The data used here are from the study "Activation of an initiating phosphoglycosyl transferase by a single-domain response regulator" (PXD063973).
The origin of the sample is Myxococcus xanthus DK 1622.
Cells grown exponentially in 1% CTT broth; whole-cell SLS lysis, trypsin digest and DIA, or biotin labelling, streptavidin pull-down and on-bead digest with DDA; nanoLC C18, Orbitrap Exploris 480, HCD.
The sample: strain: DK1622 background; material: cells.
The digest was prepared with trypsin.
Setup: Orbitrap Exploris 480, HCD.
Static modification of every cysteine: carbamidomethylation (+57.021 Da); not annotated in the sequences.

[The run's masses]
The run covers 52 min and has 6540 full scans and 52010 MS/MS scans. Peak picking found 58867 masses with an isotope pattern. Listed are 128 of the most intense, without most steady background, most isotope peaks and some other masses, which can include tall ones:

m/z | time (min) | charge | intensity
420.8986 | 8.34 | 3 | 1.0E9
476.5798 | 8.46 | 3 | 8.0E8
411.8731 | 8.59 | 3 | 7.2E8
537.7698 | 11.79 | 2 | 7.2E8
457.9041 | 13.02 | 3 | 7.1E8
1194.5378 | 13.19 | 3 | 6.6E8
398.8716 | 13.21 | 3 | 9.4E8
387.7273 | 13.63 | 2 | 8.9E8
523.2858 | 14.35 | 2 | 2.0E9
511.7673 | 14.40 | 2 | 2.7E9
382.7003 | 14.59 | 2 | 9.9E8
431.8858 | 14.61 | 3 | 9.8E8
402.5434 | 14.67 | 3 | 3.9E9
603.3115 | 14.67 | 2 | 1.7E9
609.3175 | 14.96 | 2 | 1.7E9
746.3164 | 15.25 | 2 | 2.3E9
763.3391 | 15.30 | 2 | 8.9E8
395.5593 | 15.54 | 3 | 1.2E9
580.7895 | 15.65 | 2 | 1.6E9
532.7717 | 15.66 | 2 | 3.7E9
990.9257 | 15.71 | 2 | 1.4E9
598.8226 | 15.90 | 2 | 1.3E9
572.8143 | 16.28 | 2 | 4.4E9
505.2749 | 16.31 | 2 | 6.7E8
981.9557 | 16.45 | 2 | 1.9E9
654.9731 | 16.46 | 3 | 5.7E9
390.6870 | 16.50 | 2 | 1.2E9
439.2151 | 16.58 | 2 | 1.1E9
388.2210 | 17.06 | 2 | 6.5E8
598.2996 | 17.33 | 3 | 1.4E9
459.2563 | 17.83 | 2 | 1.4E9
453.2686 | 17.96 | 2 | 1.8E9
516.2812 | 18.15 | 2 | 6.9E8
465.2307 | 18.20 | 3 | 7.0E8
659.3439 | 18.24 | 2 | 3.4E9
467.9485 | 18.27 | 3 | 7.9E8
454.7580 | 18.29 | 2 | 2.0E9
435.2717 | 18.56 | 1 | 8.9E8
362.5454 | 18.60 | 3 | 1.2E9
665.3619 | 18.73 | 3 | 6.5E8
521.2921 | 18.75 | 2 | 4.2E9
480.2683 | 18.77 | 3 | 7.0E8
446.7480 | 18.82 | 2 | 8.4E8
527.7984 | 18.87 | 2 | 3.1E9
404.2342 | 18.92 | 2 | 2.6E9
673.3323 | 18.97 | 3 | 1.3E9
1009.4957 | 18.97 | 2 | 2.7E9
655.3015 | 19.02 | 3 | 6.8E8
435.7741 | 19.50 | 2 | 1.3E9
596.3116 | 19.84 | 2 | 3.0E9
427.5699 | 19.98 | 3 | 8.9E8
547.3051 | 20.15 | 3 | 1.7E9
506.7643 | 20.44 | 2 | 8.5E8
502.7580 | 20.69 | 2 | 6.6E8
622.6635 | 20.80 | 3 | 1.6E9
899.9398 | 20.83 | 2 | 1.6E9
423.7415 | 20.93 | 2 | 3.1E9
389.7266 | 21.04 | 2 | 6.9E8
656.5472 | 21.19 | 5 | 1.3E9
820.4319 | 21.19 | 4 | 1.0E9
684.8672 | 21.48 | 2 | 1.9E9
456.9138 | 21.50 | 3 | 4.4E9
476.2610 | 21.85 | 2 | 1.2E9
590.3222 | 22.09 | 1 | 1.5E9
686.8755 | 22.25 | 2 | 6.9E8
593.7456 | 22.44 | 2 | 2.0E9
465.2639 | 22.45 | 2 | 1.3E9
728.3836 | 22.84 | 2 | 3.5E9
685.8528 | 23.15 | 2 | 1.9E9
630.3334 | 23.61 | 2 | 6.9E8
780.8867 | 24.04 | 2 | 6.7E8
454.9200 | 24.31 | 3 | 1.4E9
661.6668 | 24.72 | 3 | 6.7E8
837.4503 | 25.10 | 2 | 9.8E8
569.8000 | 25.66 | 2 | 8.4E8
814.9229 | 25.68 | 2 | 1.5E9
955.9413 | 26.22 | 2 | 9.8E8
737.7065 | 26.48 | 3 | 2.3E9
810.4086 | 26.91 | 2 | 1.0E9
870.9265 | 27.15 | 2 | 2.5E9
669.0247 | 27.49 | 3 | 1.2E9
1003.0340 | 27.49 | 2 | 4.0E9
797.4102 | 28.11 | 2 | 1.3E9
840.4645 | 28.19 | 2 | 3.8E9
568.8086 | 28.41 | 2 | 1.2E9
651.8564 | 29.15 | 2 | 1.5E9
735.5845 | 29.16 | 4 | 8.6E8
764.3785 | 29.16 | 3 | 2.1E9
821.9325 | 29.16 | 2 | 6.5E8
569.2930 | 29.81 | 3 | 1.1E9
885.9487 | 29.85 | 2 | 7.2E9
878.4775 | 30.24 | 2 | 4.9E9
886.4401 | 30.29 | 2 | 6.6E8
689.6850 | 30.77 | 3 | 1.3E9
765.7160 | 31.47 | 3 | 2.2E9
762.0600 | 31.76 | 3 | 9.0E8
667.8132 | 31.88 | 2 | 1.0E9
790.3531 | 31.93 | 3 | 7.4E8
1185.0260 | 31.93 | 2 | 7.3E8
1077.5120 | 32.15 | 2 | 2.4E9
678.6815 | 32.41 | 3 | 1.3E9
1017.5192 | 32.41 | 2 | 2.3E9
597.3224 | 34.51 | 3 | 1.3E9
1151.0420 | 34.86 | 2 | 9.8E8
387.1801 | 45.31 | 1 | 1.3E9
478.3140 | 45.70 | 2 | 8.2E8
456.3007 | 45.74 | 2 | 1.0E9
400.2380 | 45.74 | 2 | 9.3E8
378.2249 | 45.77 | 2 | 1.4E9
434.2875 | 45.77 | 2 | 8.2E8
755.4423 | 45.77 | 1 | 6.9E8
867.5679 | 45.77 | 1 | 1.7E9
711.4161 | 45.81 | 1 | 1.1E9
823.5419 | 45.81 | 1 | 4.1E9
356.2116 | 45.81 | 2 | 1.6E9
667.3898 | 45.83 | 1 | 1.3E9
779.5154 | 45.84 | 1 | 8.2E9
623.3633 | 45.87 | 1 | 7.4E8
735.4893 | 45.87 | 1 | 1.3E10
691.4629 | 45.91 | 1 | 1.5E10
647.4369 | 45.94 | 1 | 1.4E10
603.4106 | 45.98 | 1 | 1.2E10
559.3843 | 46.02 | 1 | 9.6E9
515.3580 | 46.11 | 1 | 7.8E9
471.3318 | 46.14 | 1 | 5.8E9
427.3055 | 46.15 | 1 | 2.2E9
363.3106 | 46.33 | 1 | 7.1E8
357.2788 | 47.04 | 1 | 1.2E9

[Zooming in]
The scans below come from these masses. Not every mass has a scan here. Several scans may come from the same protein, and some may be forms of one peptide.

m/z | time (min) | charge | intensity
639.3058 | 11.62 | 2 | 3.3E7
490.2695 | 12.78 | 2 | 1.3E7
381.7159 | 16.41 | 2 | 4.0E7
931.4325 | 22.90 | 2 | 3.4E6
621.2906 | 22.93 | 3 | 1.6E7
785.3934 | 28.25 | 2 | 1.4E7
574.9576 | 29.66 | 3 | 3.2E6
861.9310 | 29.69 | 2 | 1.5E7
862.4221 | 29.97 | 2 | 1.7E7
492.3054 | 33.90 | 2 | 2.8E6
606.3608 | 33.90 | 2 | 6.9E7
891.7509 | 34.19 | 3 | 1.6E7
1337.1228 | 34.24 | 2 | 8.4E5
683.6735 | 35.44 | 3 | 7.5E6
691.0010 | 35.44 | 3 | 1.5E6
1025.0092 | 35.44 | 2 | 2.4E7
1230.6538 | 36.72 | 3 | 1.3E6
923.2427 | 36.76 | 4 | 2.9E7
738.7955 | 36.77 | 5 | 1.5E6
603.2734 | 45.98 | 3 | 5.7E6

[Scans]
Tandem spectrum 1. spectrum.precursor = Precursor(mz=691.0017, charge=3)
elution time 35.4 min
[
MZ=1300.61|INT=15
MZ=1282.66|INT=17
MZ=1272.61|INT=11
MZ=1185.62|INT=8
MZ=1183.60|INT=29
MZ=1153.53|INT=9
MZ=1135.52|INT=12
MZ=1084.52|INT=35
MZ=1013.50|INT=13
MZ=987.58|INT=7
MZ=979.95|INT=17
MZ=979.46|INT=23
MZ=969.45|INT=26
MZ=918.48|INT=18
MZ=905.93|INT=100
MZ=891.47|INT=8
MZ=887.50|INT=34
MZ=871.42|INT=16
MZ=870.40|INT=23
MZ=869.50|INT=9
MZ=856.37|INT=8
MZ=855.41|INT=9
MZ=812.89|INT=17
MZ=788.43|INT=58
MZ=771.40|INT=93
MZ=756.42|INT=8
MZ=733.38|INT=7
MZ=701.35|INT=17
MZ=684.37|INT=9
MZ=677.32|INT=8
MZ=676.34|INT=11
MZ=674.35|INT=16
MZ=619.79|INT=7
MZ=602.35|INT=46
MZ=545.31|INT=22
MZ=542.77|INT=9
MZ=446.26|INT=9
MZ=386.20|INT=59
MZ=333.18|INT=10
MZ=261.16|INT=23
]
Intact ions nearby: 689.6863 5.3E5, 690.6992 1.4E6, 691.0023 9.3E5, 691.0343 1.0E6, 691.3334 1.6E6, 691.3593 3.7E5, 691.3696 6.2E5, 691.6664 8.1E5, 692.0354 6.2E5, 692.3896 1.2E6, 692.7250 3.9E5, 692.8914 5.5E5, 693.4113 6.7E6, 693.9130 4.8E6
Potential peptides: no reliable match

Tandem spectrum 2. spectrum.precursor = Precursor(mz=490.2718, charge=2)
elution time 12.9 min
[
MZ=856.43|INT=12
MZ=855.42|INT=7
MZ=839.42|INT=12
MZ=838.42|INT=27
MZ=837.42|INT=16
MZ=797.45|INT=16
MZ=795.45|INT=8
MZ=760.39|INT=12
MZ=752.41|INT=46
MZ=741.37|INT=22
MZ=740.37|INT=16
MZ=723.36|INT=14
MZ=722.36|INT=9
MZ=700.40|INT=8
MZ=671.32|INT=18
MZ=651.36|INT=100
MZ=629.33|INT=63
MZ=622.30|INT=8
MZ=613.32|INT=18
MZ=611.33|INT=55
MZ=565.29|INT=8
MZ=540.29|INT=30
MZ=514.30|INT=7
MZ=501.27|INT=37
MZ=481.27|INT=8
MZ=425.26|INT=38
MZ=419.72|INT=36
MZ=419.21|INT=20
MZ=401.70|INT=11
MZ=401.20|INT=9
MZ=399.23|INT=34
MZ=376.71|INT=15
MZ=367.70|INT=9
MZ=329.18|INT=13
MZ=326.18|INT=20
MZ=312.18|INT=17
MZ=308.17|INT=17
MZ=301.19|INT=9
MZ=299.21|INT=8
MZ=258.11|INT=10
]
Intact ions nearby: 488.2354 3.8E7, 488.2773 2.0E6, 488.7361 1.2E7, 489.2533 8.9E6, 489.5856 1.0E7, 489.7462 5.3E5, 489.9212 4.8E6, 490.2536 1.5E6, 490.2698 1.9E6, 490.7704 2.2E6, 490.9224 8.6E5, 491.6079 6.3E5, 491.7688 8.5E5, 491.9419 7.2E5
Potential peptides:
1. NLTPEHLR, very weak
From: Peptidase, M16 (Pitrilysin) family (MXAN_1141, Q1DD72), if the peptide is right
What each peak is:
a3	301.19
y5 2+	326.18
b3	329.18
y6-H2O 2+	367.70
y6 2+	376.71
y3	425.26
y5	651.36
y6	752.41
Likely co-fragmented peptide: KGLSQDPEADLHR (3+), giving b3 299.21, b5 514.30, y4 540.29, y5 611.33, b6 629.33, y6 740.37, y7 837.42, b8 855.42

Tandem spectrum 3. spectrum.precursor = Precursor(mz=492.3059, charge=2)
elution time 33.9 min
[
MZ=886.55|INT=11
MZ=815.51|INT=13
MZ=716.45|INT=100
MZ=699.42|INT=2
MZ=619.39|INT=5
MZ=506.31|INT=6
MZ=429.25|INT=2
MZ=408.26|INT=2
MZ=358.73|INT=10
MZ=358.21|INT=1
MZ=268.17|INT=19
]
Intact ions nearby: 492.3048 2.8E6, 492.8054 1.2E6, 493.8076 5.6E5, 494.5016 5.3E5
Potential peptides:
1. PAVPLFAIR, very strong
From: Peptidase, M16 (Pitrilysin) family (MXAN_1141, Q1DD72)
What each peak is:
b3	268.17
internal PLF	358.21
y6 2+	358.73
y7 2+	408.26
internal PLFA	429.25
y4	506.31
y5	619.39
y6-NH3	699.42
y6	716.45
y7	815.51
y8	886.55

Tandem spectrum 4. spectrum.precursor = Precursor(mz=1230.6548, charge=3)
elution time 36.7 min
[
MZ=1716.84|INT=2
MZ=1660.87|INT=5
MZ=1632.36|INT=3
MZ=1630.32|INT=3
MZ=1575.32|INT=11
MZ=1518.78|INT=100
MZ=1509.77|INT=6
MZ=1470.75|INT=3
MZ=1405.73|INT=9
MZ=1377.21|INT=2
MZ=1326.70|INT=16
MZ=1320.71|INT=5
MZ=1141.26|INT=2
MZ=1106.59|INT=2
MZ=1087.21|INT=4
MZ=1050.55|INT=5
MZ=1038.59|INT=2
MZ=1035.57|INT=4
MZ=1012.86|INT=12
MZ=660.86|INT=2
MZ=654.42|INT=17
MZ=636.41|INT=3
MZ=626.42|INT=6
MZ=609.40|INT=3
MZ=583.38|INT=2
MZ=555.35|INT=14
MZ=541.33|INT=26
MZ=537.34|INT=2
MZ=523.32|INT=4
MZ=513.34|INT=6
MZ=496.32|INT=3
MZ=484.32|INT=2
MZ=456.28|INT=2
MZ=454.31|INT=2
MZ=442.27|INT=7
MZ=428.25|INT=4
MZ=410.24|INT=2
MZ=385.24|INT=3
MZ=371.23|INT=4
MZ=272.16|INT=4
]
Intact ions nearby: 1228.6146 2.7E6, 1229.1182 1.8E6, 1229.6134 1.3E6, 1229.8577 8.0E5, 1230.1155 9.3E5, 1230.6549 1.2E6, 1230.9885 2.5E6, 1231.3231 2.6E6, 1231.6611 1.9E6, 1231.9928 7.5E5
Potential peptides:
1. AVVTGLLPEGTPLTEAQVHEVLDAVDRAPAAAPPER, strong
From: Peptidase, M16 (Pitrilysin) family (MXAN_1141, Q1DD72)
What each peak is:
internal TGL	272.16
b4	371.23
internal TGLL	385.24
b5-H2O	410.24
b5	428.25
a6	513.34
b6-H2O	523.32
b6	541.33
a7	626.42
b7-H2O	636.41
b7	654.42
y13 2+	660.86
y10	1035.57
b11	1038.59
y21 2+	1106.59
y13	1320.71
y25 2+	1326.70
y26 2+	1377.21
y27 2+	1405.73
y29-H2O 2+	1509.77
y29 2+	1518.78
y30 2+	1575.32
b17-NH3	1660.87

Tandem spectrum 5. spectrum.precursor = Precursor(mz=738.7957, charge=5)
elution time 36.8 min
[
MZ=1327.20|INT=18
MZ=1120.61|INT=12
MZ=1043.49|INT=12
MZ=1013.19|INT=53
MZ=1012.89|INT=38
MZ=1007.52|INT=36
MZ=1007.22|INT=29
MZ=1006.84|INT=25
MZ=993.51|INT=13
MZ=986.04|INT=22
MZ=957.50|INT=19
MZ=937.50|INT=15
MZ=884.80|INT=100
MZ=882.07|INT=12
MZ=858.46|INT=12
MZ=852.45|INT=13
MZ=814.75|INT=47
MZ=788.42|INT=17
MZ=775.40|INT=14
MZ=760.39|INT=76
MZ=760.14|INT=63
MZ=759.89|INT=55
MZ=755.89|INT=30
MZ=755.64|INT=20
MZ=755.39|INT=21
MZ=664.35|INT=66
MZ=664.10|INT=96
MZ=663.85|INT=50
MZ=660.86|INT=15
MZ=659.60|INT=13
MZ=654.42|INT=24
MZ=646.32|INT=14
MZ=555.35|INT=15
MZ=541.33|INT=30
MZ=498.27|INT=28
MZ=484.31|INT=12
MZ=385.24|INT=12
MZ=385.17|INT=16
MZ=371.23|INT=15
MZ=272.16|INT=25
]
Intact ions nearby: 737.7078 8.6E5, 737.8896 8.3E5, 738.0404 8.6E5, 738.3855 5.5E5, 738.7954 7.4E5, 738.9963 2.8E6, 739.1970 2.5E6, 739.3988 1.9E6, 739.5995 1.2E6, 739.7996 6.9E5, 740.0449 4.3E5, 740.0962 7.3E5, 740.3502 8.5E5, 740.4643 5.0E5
The same neutral mass as scan 4, in a different charge state and at about the same time. Shared peaks include scan 4's b4, b6, b7 and y13 2+.
Potential peptides:
1. AVVTGLLPEGTPLTEAQVHEVLDAVDRAPAAAPPER, strong
From: Peptidase, M16 (Pitrilysin) family (MXAN_1141, Q1DD72)
What each peak is:
internal TGL	272.16
b4	371.23
internal PEGT	385.17
internal TGLL	385.24
y4	498.27
b6	541.33
b7	654.42
y13 2+	660.86
y23 3+	814.75
y24 3+	852.45
y25 3+	884.80
y27 3+	937.50
y18 2+	957.50

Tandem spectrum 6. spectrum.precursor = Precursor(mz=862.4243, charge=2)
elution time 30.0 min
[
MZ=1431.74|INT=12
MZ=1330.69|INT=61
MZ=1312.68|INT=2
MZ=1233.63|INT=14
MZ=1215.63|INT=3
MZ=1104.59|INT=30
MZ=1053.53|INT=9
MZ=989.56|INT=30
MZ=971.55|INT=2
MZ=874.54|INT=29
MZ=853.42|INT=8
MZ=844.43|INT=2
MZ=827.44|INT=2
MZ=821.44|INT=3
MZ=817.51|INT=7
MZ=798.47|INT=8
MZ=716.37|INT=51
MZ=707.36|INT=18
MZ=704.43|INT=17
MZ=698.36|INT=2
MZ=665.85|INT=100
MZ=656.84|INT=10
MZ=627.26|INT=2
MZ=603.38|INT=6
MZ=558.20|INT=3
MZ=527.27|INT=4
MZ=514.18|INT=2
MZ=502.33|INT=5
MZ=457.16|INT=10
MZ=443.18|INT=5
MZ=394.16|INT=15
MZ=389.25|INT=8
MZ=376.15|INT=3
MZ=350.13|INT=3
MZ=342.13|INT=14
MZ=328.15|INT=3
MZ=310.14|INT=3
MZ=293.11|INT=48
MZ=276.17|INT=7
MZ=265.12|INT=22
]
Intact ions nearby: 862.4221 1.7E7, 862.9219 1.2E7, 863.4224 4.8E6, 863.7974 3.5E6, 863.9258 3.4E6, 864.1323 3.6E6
Potential peptides:
1. YETPEDN[+0.9840]GITTLLTR, very strong
From: Peptidase, M16 (Pitrilysin) family (MXAN_1141, Q1DD72)
What each peak is:
a2	265.12
y2	276.17
b2	293.11
internal ETP-H2O	310.14
internal ETP	328.15
internal PED	342.13
b3-H2O	376.15
y3	389.25
b3	394.16
internal TPED	443.18
internal PEDN[+0.9840]	457.16
y4	502.33
internal PEDN[+0.9840]G	514.18
y5	603.38
internal PEDN[+0.9840]GI	627.26
y12-H2O 2+	656.84
y12 2+	665.85
y6	704.43
y13-H2O 2+	707.36
y13 2+	716.37
y7	817.51
parent-H2O 2+	853.42
y8	874.54
y9-H2O	971.55
y9	989.56
y10	1104.59
y11-H2O	1215.63
y11	1233.63
y12-H2O	1312.68
y12	1330.69
y13	1431.74

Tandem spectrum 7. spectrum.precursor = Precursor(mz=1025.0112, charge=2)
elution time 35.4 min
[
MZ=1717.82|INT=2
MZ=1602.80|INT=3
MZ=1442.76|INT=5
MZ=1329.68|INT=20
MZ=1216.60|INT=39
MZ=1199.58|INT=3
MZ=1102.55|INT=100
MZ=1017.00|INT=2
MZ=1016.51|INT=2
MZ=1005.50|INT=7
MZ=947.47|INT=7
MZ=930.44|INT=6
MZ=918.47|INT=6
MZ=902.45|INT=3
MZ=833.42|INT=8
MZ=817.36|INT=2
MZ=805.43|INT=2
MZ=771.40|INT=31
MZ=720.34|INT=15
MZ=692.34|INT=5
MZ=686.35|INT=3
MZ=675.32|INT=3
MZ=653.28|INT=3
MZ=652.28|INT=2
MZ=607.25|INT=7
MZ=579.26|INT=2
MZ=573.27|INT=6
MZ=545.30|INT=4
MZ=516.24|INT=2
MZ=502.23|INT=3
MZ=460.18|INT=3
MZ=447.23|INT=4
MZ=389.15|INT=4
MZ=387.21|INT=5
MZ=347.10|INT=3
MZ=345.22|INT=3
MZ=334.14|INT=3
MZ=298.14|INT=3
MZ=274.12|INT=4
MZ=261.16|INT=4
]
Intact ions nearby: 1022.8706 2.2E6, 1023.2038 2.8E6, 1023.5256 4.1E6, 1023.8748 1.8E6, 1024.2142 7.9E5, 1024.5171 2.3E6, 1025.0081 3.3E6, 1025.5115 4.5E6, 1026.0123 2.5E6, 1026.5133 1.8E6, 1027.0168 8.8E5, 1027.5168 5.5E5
Potential peptides:
1. LFADCLLNPSFPEAEVAR, very strong
From: Peptidase, M16 (Pitrilysin) family (MXAN_1141, Q1DD72)
What each peak is:
b2	261.16
internal CL	274.12
internal PEA	298.14
internal FAD	334.14
y3	345.22
internal ADC	347.10
internal CLL	387.21
internal DCL	389.15
b4	447.23
internal ADCL	460.18
internal DCLL	502.23
y5	545.30
a5	579.26
b5	607.25
a6	692.34
b6	720.34
y7	771.40
a7	805.43
b7	833.42
y8	918.47
b8-NH3	930.44
b8	947.47
y9	1005.50
y10	1102.55
y11-NH3	1199.58
y11	1216.60
y12	1329.68
y13	1442.76
y14	1602.80
y15	1717.82

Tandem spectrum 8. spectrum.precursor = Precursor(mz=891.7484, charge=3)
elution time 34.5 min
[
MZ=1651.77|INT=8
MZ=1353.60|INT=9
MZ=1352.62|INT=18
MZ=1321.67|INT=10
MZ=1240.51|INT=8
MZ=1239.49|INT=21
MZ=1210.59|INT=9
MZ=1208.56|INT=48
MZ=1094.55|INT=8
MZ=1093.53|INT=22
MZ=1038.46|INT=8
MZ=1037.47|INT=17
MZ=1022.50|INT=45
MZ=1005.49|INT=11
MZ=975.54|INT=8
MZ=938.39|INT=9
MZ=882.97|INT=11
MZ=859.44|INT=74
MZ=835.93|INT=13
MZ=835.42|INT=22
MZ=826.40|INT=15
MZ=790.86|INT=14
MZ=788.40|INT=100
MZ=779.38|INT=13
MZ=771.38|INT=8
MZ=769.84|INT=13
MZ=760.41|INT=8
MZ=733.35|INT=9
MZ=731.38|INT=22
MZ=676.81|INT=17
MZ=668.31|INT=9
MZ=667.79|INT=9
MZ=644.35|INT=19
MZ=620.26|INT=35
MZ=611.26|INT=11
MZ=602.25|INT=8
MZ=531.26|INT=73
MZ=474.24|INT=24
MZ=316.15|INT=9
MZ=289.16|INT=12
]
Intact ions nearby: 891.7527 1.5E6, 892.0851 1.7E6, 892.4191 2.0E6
Potential peptides:
1. GTPTHDAEEVSDLIDAYAGSLGGQGGR, very strong
From: Peptidase, M16 (Pitrilysin) family (MXAN_1141, Q1DD72)
What each peak is:
y3	289.16
internal EVS	316.15
y5	474.24
y6	531.26
b12-H2O 2+	611.26
b12 2+	620.26
y7	644.35
b13-H2O 2+	667.79
b13 2+	676.81
y8	731.38
b14 2+	733.35
y9-NH3	771.38
y9	788.40
b15 2+	790.86
y10	859.44
b9	938.39
y11-NH3	1005.49
y11	1022.50
b10	1037.47
y12	1093.53
y13	1208.56
b12	1239.49
y14	1321.67
b13	1352.62
b16	1651.77

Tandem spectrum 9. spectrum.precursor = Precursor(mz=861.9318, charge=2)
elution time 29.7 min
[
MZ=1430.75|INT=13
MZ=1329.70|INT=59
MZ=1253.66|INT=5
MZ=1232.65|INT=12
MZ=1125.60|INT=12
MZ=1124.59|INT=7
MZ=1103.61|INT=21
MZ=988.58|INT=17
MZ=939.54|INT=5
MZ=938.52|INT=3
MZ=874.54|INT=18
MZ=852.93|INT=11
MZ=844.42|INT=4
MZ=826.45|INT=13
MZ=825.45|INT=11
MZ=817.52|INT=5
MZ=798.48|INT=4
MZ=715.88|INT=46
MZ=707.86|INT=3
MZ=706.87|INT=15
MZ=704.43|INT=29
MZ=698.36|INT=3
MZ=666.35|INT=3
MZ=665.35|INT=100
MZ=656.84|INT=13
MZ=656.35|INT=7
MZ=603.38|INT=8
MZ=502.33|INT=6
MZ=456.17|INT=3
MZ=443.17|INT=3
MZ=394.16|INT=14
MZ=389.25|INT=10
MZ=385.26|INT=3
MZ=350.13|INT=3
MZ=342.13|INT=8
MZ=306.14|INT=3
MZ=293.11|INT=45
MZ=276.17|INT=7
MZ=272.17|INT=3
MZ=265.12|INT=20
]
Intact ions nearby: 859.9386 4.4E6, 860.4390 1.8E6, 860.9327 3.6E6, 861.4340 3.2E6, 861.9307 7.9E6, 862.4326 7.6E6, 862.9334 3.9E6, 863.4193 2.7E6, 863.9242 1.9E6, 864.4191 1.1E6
Compared with scan 6, the neutral mass is about 0.99 Da lighter. Shared peaks include scan 6's b3, y2, y3, y4, y5, y6, y7 and y8. Moved by the same mass, divided by the ion's charge: scan 6's y9 to 988.58, y10 to 1103.61, y11 to 1232.65, y12 to 1329.70, y12 2+ to 665.35.
Potential peptides:
1. YETPEDNGITTLLTR, very strong
From: Peptidase, M16 (Pitrilysin) family (MXAN_1141, Q1DD72)
What each peak is:
a2	265.12
y2	276.17
b2	293.11
internal PED	342.13
y3	389.25
b3	394.16
internal TPED	443.17
internal PEDN	456.17
y4	502.33
y5	603.38
y12-H2O 2+	656.35
y12-NH3 2+	656.84
y12 2+	665.35
y6	704.43
y13-H2O 2+	706.87
y13 2+	715.88
y7	817.52
parent-H2O 2+	852.93
y8	874.54
y9	988.58
y10	1103.61
y11	1232.65
y12	1329.70
y13	1430.75
Likely co-fragmented peptide: FGTYQGELPEVDLPR (2+), giving y2 272.17, b3 306.14, y3 385.26, y7 825.45, y8 938.52, y10 1124.59

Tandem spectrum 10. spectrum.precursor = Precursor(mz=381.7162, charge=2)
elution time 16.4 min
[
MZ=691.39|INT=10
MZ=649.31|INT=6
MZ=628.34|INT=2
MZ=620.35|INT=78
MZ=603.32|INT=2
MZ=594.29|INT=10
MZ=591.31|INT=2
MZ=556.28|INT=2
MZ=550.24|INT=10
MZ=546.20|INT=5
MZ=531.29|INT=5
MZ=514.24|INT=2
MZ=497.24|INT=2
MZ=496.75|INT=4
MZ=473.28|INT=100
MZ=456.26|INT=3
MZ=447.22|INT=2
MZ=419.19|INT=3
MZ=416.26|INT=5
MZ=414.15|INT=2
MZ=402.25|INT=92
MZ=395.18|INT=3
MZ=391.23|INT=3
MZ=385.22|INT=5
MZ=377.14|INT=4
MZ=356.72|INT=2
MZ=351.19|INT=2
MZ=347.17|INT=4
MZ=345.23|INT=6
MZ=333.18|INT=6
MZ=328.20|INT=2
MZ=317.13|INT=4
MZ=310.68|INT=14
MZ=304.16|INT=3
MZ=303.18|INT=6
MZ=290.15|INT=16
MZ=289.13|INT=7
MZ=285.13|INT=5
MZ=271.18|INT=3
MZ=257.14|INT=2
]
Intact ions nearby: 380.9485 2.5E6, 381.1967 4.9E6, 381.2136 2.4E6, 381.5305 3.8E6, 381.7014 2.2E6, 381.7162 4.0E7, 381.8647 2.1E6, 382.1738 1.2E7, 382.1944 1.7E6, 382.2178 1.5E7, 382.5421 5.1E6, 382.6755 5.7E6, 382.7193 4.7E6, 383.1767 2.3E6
Potential peptides:
1. AAFAGGLR, very strong
From: Peptidase, M16 (Pitrilysin) family (MXAN_1141, Q1DD72)
What each peak is:
y2-NH3	271.18
b3	290.15
y6 2+	310.68
y3-NH3	328.20
y3	345.23
y4-NH3	385.22
y4	402.25
y5-NH3	456.26
y5	473.28
y6-NH3	603.32
y6	620.35
y7	691.39

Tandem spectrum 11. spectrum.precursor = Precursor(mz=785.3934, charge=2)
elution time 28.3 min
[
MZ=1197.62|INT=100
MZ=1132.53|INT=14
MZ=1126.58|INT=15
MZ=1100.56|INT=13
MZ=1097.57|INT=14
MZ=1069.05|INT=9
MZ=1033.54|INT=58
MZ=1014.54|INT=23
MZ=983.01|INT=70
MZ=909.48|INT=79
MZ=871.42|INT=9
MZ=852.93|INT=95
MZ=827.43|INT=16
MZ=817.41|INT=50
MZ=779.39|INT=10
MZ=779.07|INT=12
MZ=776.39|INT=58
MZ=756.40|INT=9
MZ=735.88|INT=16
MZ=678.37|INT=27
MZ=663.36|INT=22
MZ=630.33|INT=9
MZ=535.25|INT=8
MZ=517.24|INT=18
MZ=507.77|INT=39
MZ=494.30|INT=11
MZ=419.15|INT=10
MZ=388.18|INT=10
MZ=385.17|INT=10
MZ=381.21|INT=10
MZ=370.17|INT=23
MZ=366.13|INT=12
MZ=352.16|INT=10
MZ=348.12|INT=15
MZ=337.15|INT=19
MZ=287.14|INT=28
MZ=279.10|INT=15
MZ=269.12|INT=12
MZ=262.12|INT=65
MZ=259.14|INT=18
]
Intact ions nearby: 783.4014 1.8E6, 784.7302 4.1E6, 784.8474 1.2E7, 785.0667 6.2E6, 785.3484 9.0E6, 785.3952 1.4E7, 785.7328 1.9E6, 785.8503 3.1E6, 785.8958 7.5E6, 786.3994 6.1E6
Potential peptides:
1. EDKPSSVAFDLFSK, very strong
From: Peptidase, M16 (Pitrilysin) family (MXAN_1141, Q1DD72)
What each peak is:
y3	381.21
y4	494.30
y12 2+	663.36
y6	756.40
parent-H2O 2+	776.39
y7	827.43
y8-NH3	909.48
y10	1100.56
y11	1197.62
Likely co-fragmented peptide: TGGATFLAYDLIDKAPEERER (3+), giving b4 287.14, b5 388.18, b6 535.25, y8 1014.54

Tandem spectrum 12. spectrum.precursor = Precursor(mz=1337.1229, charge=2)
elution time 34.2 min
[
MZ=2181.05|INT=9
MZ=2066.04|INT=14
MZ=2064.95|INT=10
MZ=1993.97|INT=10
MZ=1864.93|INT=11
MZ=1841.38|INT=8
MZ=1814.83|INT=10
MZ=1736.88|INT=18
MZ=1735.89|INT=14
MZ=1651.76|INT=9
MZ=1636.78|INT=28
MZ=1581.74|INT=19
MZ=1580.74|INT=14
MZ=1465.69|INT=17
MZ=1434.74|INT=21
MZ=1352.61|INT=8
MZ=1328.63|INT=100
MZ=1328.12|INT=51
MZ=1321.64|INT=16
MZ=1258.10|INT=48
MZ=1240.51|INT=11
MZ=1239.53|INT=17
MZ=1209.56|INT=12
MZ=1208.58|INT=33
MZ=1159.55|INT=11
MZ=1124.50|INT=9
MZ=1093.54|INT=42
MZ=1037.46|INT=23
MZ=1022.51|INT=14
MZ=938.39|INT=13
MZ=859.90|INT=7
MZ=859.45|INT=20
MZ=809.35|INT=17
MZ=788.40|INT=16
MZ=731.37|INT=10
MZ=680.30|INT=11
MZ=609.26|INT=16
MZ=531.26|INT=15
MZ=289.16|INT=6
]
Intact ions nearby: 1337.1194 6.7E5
Same neutral mass as scan 8, at another charge and at about the same time. The peaks in common include scan 8's y3, y6, y8, y9, y10, y11, y12 and y13.
Potential peptides:
1. GTPTHDAEEVSDLIDAYAGSLGGQGGR, very strong
From: Peptidase, M16 (Pitrilysin) family (MXAN_1141, Q1DD72)
What each peak is:
y3	289.16
y6	531.26
b6	609.26
b7	680.30
y8	731.37
y9	788.40
b8	809.35
y10	859.45
b9	938.39
y11	1022.51
b10	1037.46
y12	1093.54
b11	1124.50
y13	1208.58
y24 2+	1209.56
b12	1239.53
y25 2+	1258.10
y14	1321.64
parent-H2O 2+	1328.12
parent-NH3 2+	1328.63
b13	1352.61
y15	1434.74
b14	1465.69
b15	1580.74
b15 iso1	1581.74
y17	1636.78
b16	1651.76
y18	1735.89
y18 iso1	1736.88
b17	1814.83
y19	1864.93
y20	1993.97
y21	2064.95

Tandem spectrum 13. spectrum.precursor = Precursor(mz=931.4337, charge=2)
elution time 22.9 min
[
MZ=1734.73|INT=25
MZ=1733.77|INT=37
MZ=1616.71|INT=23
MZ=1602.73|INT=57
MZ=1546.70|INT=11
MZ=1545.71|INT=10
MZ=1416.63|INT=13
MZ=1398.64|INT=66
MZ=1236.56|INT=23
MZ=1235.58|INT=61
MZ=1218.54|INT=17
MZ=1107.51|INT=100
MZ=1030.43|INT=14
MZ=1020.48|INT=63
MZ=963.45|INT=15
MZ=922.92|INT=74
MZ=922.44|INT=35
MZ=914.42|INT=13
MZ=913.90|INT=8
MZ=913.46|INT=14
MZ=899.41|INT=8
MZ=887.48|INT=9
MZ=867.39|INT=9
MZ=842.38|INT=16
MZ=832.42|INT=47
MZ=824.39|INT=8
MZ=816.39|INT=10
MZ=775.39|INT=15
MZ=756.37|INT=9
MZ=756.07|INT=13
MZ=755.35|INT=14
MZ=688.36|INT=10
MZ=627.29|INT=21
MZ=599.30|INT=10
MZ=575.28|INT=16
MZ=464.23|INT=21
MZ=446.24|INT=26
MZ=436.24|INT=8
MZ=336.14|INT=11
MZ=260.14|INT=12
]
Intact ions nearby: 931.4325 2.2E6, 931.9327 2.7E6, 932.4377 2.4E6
Potential peptides:
1. KMGFYQSGMGSLEAEAR, very strong
From: Peptidase, M16 (Pitrilysin) family (MXAN_1141, Q1DD72)
What each peak is:
b2	260.14
internal MGF	336.14
a4	436.24
y4	446.24
b4	464.23
y5	575.28
a5	599.30
b5	627.29
y6	688.36
b6	755.35
y7	775.39
b7-H2O	824.39
y8	832.42
b7	842.38
y16 2+	867.39
b8	899.41
parent-H2O 2+	922.44
parent-NH3 2+	922.92
y9	963.45
y10	1020.48
b9	1030.43
y11	1107.51
y12-NH3	1218.54
y12	1235.58
y13	1398.64
b13	1416.63
y14	1545.71
y14 iso1	1546.70
y15	1602.73
b15	1616.71
y16	1733.77

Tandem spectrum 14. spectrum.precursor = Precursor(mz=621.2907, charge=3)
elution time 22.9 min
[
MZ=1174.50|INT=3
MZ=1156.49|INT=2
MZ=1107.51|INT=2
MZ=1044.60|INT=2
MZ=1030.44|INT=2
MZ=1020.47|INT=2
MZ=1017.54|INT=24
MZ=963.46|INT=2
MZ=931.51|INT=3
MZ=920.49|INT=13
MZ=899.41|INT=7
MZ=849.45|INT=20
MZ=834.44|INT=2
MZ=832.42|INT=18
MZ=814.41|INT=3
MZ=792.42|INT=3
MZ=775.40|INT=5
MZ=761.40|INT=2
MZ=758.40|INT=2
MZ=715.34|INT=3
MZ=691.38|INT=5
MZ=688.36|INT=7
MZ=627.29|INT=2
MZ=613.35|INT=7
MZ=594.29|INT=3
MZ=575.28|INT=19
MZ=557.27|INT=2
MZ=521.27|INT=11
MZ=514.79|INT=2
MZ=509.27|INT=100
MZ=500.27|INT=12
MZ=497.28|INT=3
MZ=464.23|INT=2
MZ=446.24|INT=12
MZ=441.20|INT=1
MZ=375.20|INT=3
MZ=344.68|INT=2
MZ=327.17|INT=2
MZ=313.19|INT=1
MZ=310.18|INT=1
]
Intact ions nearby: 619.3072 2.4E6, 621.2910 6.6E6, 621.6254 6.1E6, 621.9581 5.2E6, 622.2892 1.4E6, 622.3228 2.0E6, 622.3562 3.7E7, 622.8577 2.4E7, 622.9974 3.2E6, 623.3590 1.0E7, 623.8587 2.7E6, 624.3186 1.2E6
The same neutral mass as scan 13, at another charge and at about the same time. The peaks in common include scan 13's y4, y5, y6, y7, y8, y9, y10 and y11.
Potential peptides:
1. KMGFYQSGMGSLEAEAR, very strong
From: Peptidase, M16 (Pitrilysin) family (MXAN_1141, Q1DD72)
What each peak is:
y6 2+	344.68
y3	375.20
b8-H2O 2+	441.20
y4	446.24
b4	464.23
y5-H2O	557.27
y5	575.28
y6	688.36
y7	775.40
y8-H2O	814.41
y8	832.42
b8	899.41
y9	963.46
y10	1020.47
b9	1030.44
y11	1107.51
b11-H2O	1156.49
b11	1174.50

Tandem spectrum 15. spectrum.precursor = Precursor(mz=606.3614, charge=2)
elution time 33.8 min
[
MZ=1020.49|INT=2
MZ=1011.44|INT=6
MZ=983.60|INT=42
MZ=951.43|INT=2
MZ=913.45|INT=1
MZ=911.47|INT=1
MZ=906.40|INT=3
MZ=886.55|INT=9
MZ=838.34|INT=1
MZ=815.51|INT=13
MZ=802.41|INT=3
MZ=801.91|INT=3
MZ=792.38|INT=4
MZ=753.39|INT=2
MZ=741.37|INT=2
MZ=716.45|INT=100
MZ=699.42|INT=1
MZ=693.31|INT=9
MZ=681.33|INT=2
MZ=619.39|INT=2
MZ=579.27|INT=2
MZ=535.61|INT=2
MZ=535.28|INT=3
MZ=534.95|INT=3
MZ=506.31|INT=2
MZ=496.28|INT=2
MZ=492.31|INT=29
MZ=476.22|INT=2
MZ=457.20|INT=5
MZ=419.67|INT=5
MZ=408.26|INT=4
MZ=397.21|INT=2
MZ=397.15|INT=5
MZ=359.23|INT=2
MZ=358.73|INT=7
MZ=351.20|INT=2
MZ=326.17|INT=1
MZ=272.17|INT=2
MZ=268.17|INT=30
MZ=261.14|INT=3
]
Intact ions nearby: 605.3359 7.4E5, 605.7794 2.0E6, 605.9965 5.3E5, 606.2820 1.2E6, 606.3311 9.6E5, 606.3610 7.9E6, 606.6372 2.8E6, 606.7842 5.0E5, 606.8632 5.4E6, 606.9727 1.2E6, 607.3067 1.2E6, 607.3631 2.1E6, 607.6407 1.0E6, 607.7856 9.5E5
Compared with scan 3, the neutral mass is about 228.11 Da heavier. The two peak together, so the shorter may have broken off the longer in the ion source. Recurring here: scan 3's y4, y5, y6, y6 2+, y7, y7 2+ and y8. Shifted by that mass: that scan's b3 to 496.28 (b5 here).
Potential peptides:
1. VEPAVPLFAIR, very strong
From: Peptidase, M16 (Pitrilysin) family (MXAN_1141, Q1DD72)
What each peak is:
internal PAV	268.17
b3	326.17
y6 2+	358.73
y7 2+	408.26
y9 2+	492.31
b5	496.28
y4	506.31
y5	619.39
y6-NH3	699.42
y6	716.45
y7	815.51
y8	886.55
y9	983.60
Likely co-fragmented peptide: ITNQPPFDLVNCFPR (3+), giving y2 272.17, y4 579.27, y5 693.31, y6 792.38, y8 1020.49

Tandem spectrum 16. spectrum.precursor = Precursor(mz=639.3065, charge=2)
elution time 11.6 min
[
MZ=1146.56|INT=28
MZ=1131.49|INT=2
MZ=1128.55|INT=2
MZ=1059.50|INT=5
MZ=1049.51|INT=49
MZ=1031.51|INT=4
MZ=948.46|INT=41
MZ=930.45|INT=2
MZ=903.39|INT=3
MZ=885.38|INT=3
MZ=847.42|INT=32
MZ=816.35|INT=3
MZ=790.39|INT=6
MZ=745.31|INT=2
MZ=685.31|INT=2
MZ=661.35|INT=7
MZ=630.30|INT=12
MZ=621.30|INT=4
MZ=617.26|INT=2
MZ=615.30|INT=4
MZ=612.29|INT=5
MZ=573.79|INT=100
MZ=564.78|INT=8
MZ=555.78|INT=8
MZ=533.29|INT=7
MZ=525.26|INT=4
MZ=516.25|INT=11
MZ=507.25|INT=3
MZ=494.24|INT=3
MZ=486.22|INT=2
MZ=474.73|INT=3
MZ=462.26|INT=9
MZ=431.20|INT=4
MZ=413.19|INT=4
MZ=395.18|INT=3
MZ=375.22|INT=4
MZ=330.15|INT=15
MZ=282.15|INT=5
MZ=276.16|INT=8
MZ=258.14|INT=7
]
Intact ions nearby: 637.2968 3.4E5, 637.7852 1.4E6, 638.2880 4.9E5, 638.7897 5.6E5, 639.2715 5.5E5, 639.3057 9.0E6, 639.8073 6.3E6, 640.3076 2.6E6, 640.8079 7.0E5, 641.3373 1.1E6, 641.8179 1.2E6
Potential peptides:
1. MPTTGEQASVEK, very strong
From: Peptidase, M16 (Pitrilysin) family (MXAN_1141, Q1DD72)
What each peak is:
y2-H2O	258.14
y2	276.16
b3	330.15
y3	375.22
b4-H2O	413.19
b4	431.20
y4	462.26
y9 2+	474.73
internal PTTGE	486.22
y10-H2O 2+	516.25
y10 2+	525.26
y5	533.29
y11-H2O 2+	564.78
y11 2+	573.79
b6	617.26
parent-H2O 2+	630.30
y6	661.35
y7	790.39
b8	816.35
y8	847.42
b9-H2O	885.38
b9	903.39
y9-H2O	930.45
y9	948.46
y10-H2O	1031.51
y10	1049.51
y11-H2O	1128.55
b11	1131.49
y11	1146.56

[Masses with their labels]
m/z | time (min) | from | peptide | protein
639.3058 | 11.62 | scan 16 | MPTTGEQASVEK | Peptidase, M16 (Pitrilysin) family (Q1DD72)
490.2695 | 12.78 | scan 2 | NLTPEHLR (only a guess) | Peptidase, M16 (Pitrilysin) family (Q1DD72), if the peptide is right
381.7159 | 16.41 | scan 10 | AAFAGGLR | Peptidase, M16 (Pitrilysin) family (Q1DD72)
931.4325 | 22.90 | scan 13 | KMGFYQSGMGSLEAEAR | Peptidase, M16 (Pitrilysin) family (Q1DD72)
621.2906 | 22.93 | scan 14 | KMGFYQSGMGSLEAEAR | Peptidase, M16 (Pitrilysin) family (Q1DD72)
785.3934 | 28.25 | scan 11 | EDKPSSVAFDLFSK | Peptidase, M16 (Pitrilysin) family (Q1DD72)
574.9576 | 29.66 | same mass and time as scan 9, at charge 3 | YETPEDNGITTLLTR | Peptidase, M16 (Pitrilysin) family (Q1DD72)
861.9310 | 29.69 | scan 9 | YETPEDNGITTLLTR | Peptidase, M16 (Pitrilysin) family (Q1DD72)
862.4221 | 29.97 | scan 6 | YETPEDN[+0.9840]GITTLLTR | Peptidase, M16 (Pitrilysin) family (Q1DD72)
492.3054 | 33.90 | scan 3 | PAVPLFAIR | Peptidase, M16 (Pitrilysin) family (Q1DD72)
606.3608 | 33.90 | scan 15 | VEPAVPLFAIR | Peptidase, M16 (Pitrilysin) family (Q1DD72)
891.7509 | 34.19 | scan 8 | GTPTHDAEEVSDLIDAYAGSLGGQGGR | Peptidase, M16 (Pitrilysin) family (Q1DD72)
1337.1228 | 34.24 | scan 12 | GTPTHDAEEVSDLIDAYAGSLGGQGGR | Peptidase, M16 (Pitrilysin) family (Q1DD72)
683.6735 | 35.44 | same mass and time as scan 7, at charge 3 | LFADCLLNPSFPEAEVAR | Peptidase, M16 (Pitrilysin) family (Q1DD72)
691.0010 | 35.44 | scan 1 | not assigned | -
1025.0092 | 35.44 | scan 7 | LFADCLLNPSFPEAEVAR | Peptidase, M16 (Pitrilysin) family (Q1DD72)
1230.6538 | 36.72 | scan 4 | AVVTGLLPEGTPLTEAQVHEVLDAVDRAPAAAPPER | Peptidase, M16 (Pitrilysin) family (Q1DD72)
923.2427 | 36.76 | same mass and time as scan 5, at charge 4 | AVVTGLLPEGTPLTEAQVHEVLDAVDRAPAAAPPER | Peptidase, M16 (Pitrilysin) family (Q1DD72)
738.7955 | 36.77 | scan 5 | AVVTGLLPEGTPLTEAQVHEVLDAVDRAPAAAPPER | Peptidase, M16 (Pitrilysin) family (Q1DD72)
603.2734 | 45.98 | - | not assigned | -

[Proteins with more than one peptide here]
- Scans 3, 4, 5, 6, 7, 8, 9, 10, 11, 12, 13, 14, 15 and 16: 10 peptides of Peptidase, M16 (Pitrilysin) family (MXAN_1141, Q1DD72). These scans cover residues 427-443, 469-504, 544-577, 582-608, 628-645, 658-671 and 681-692 of its 934 residues. Scan 2 may belong here too.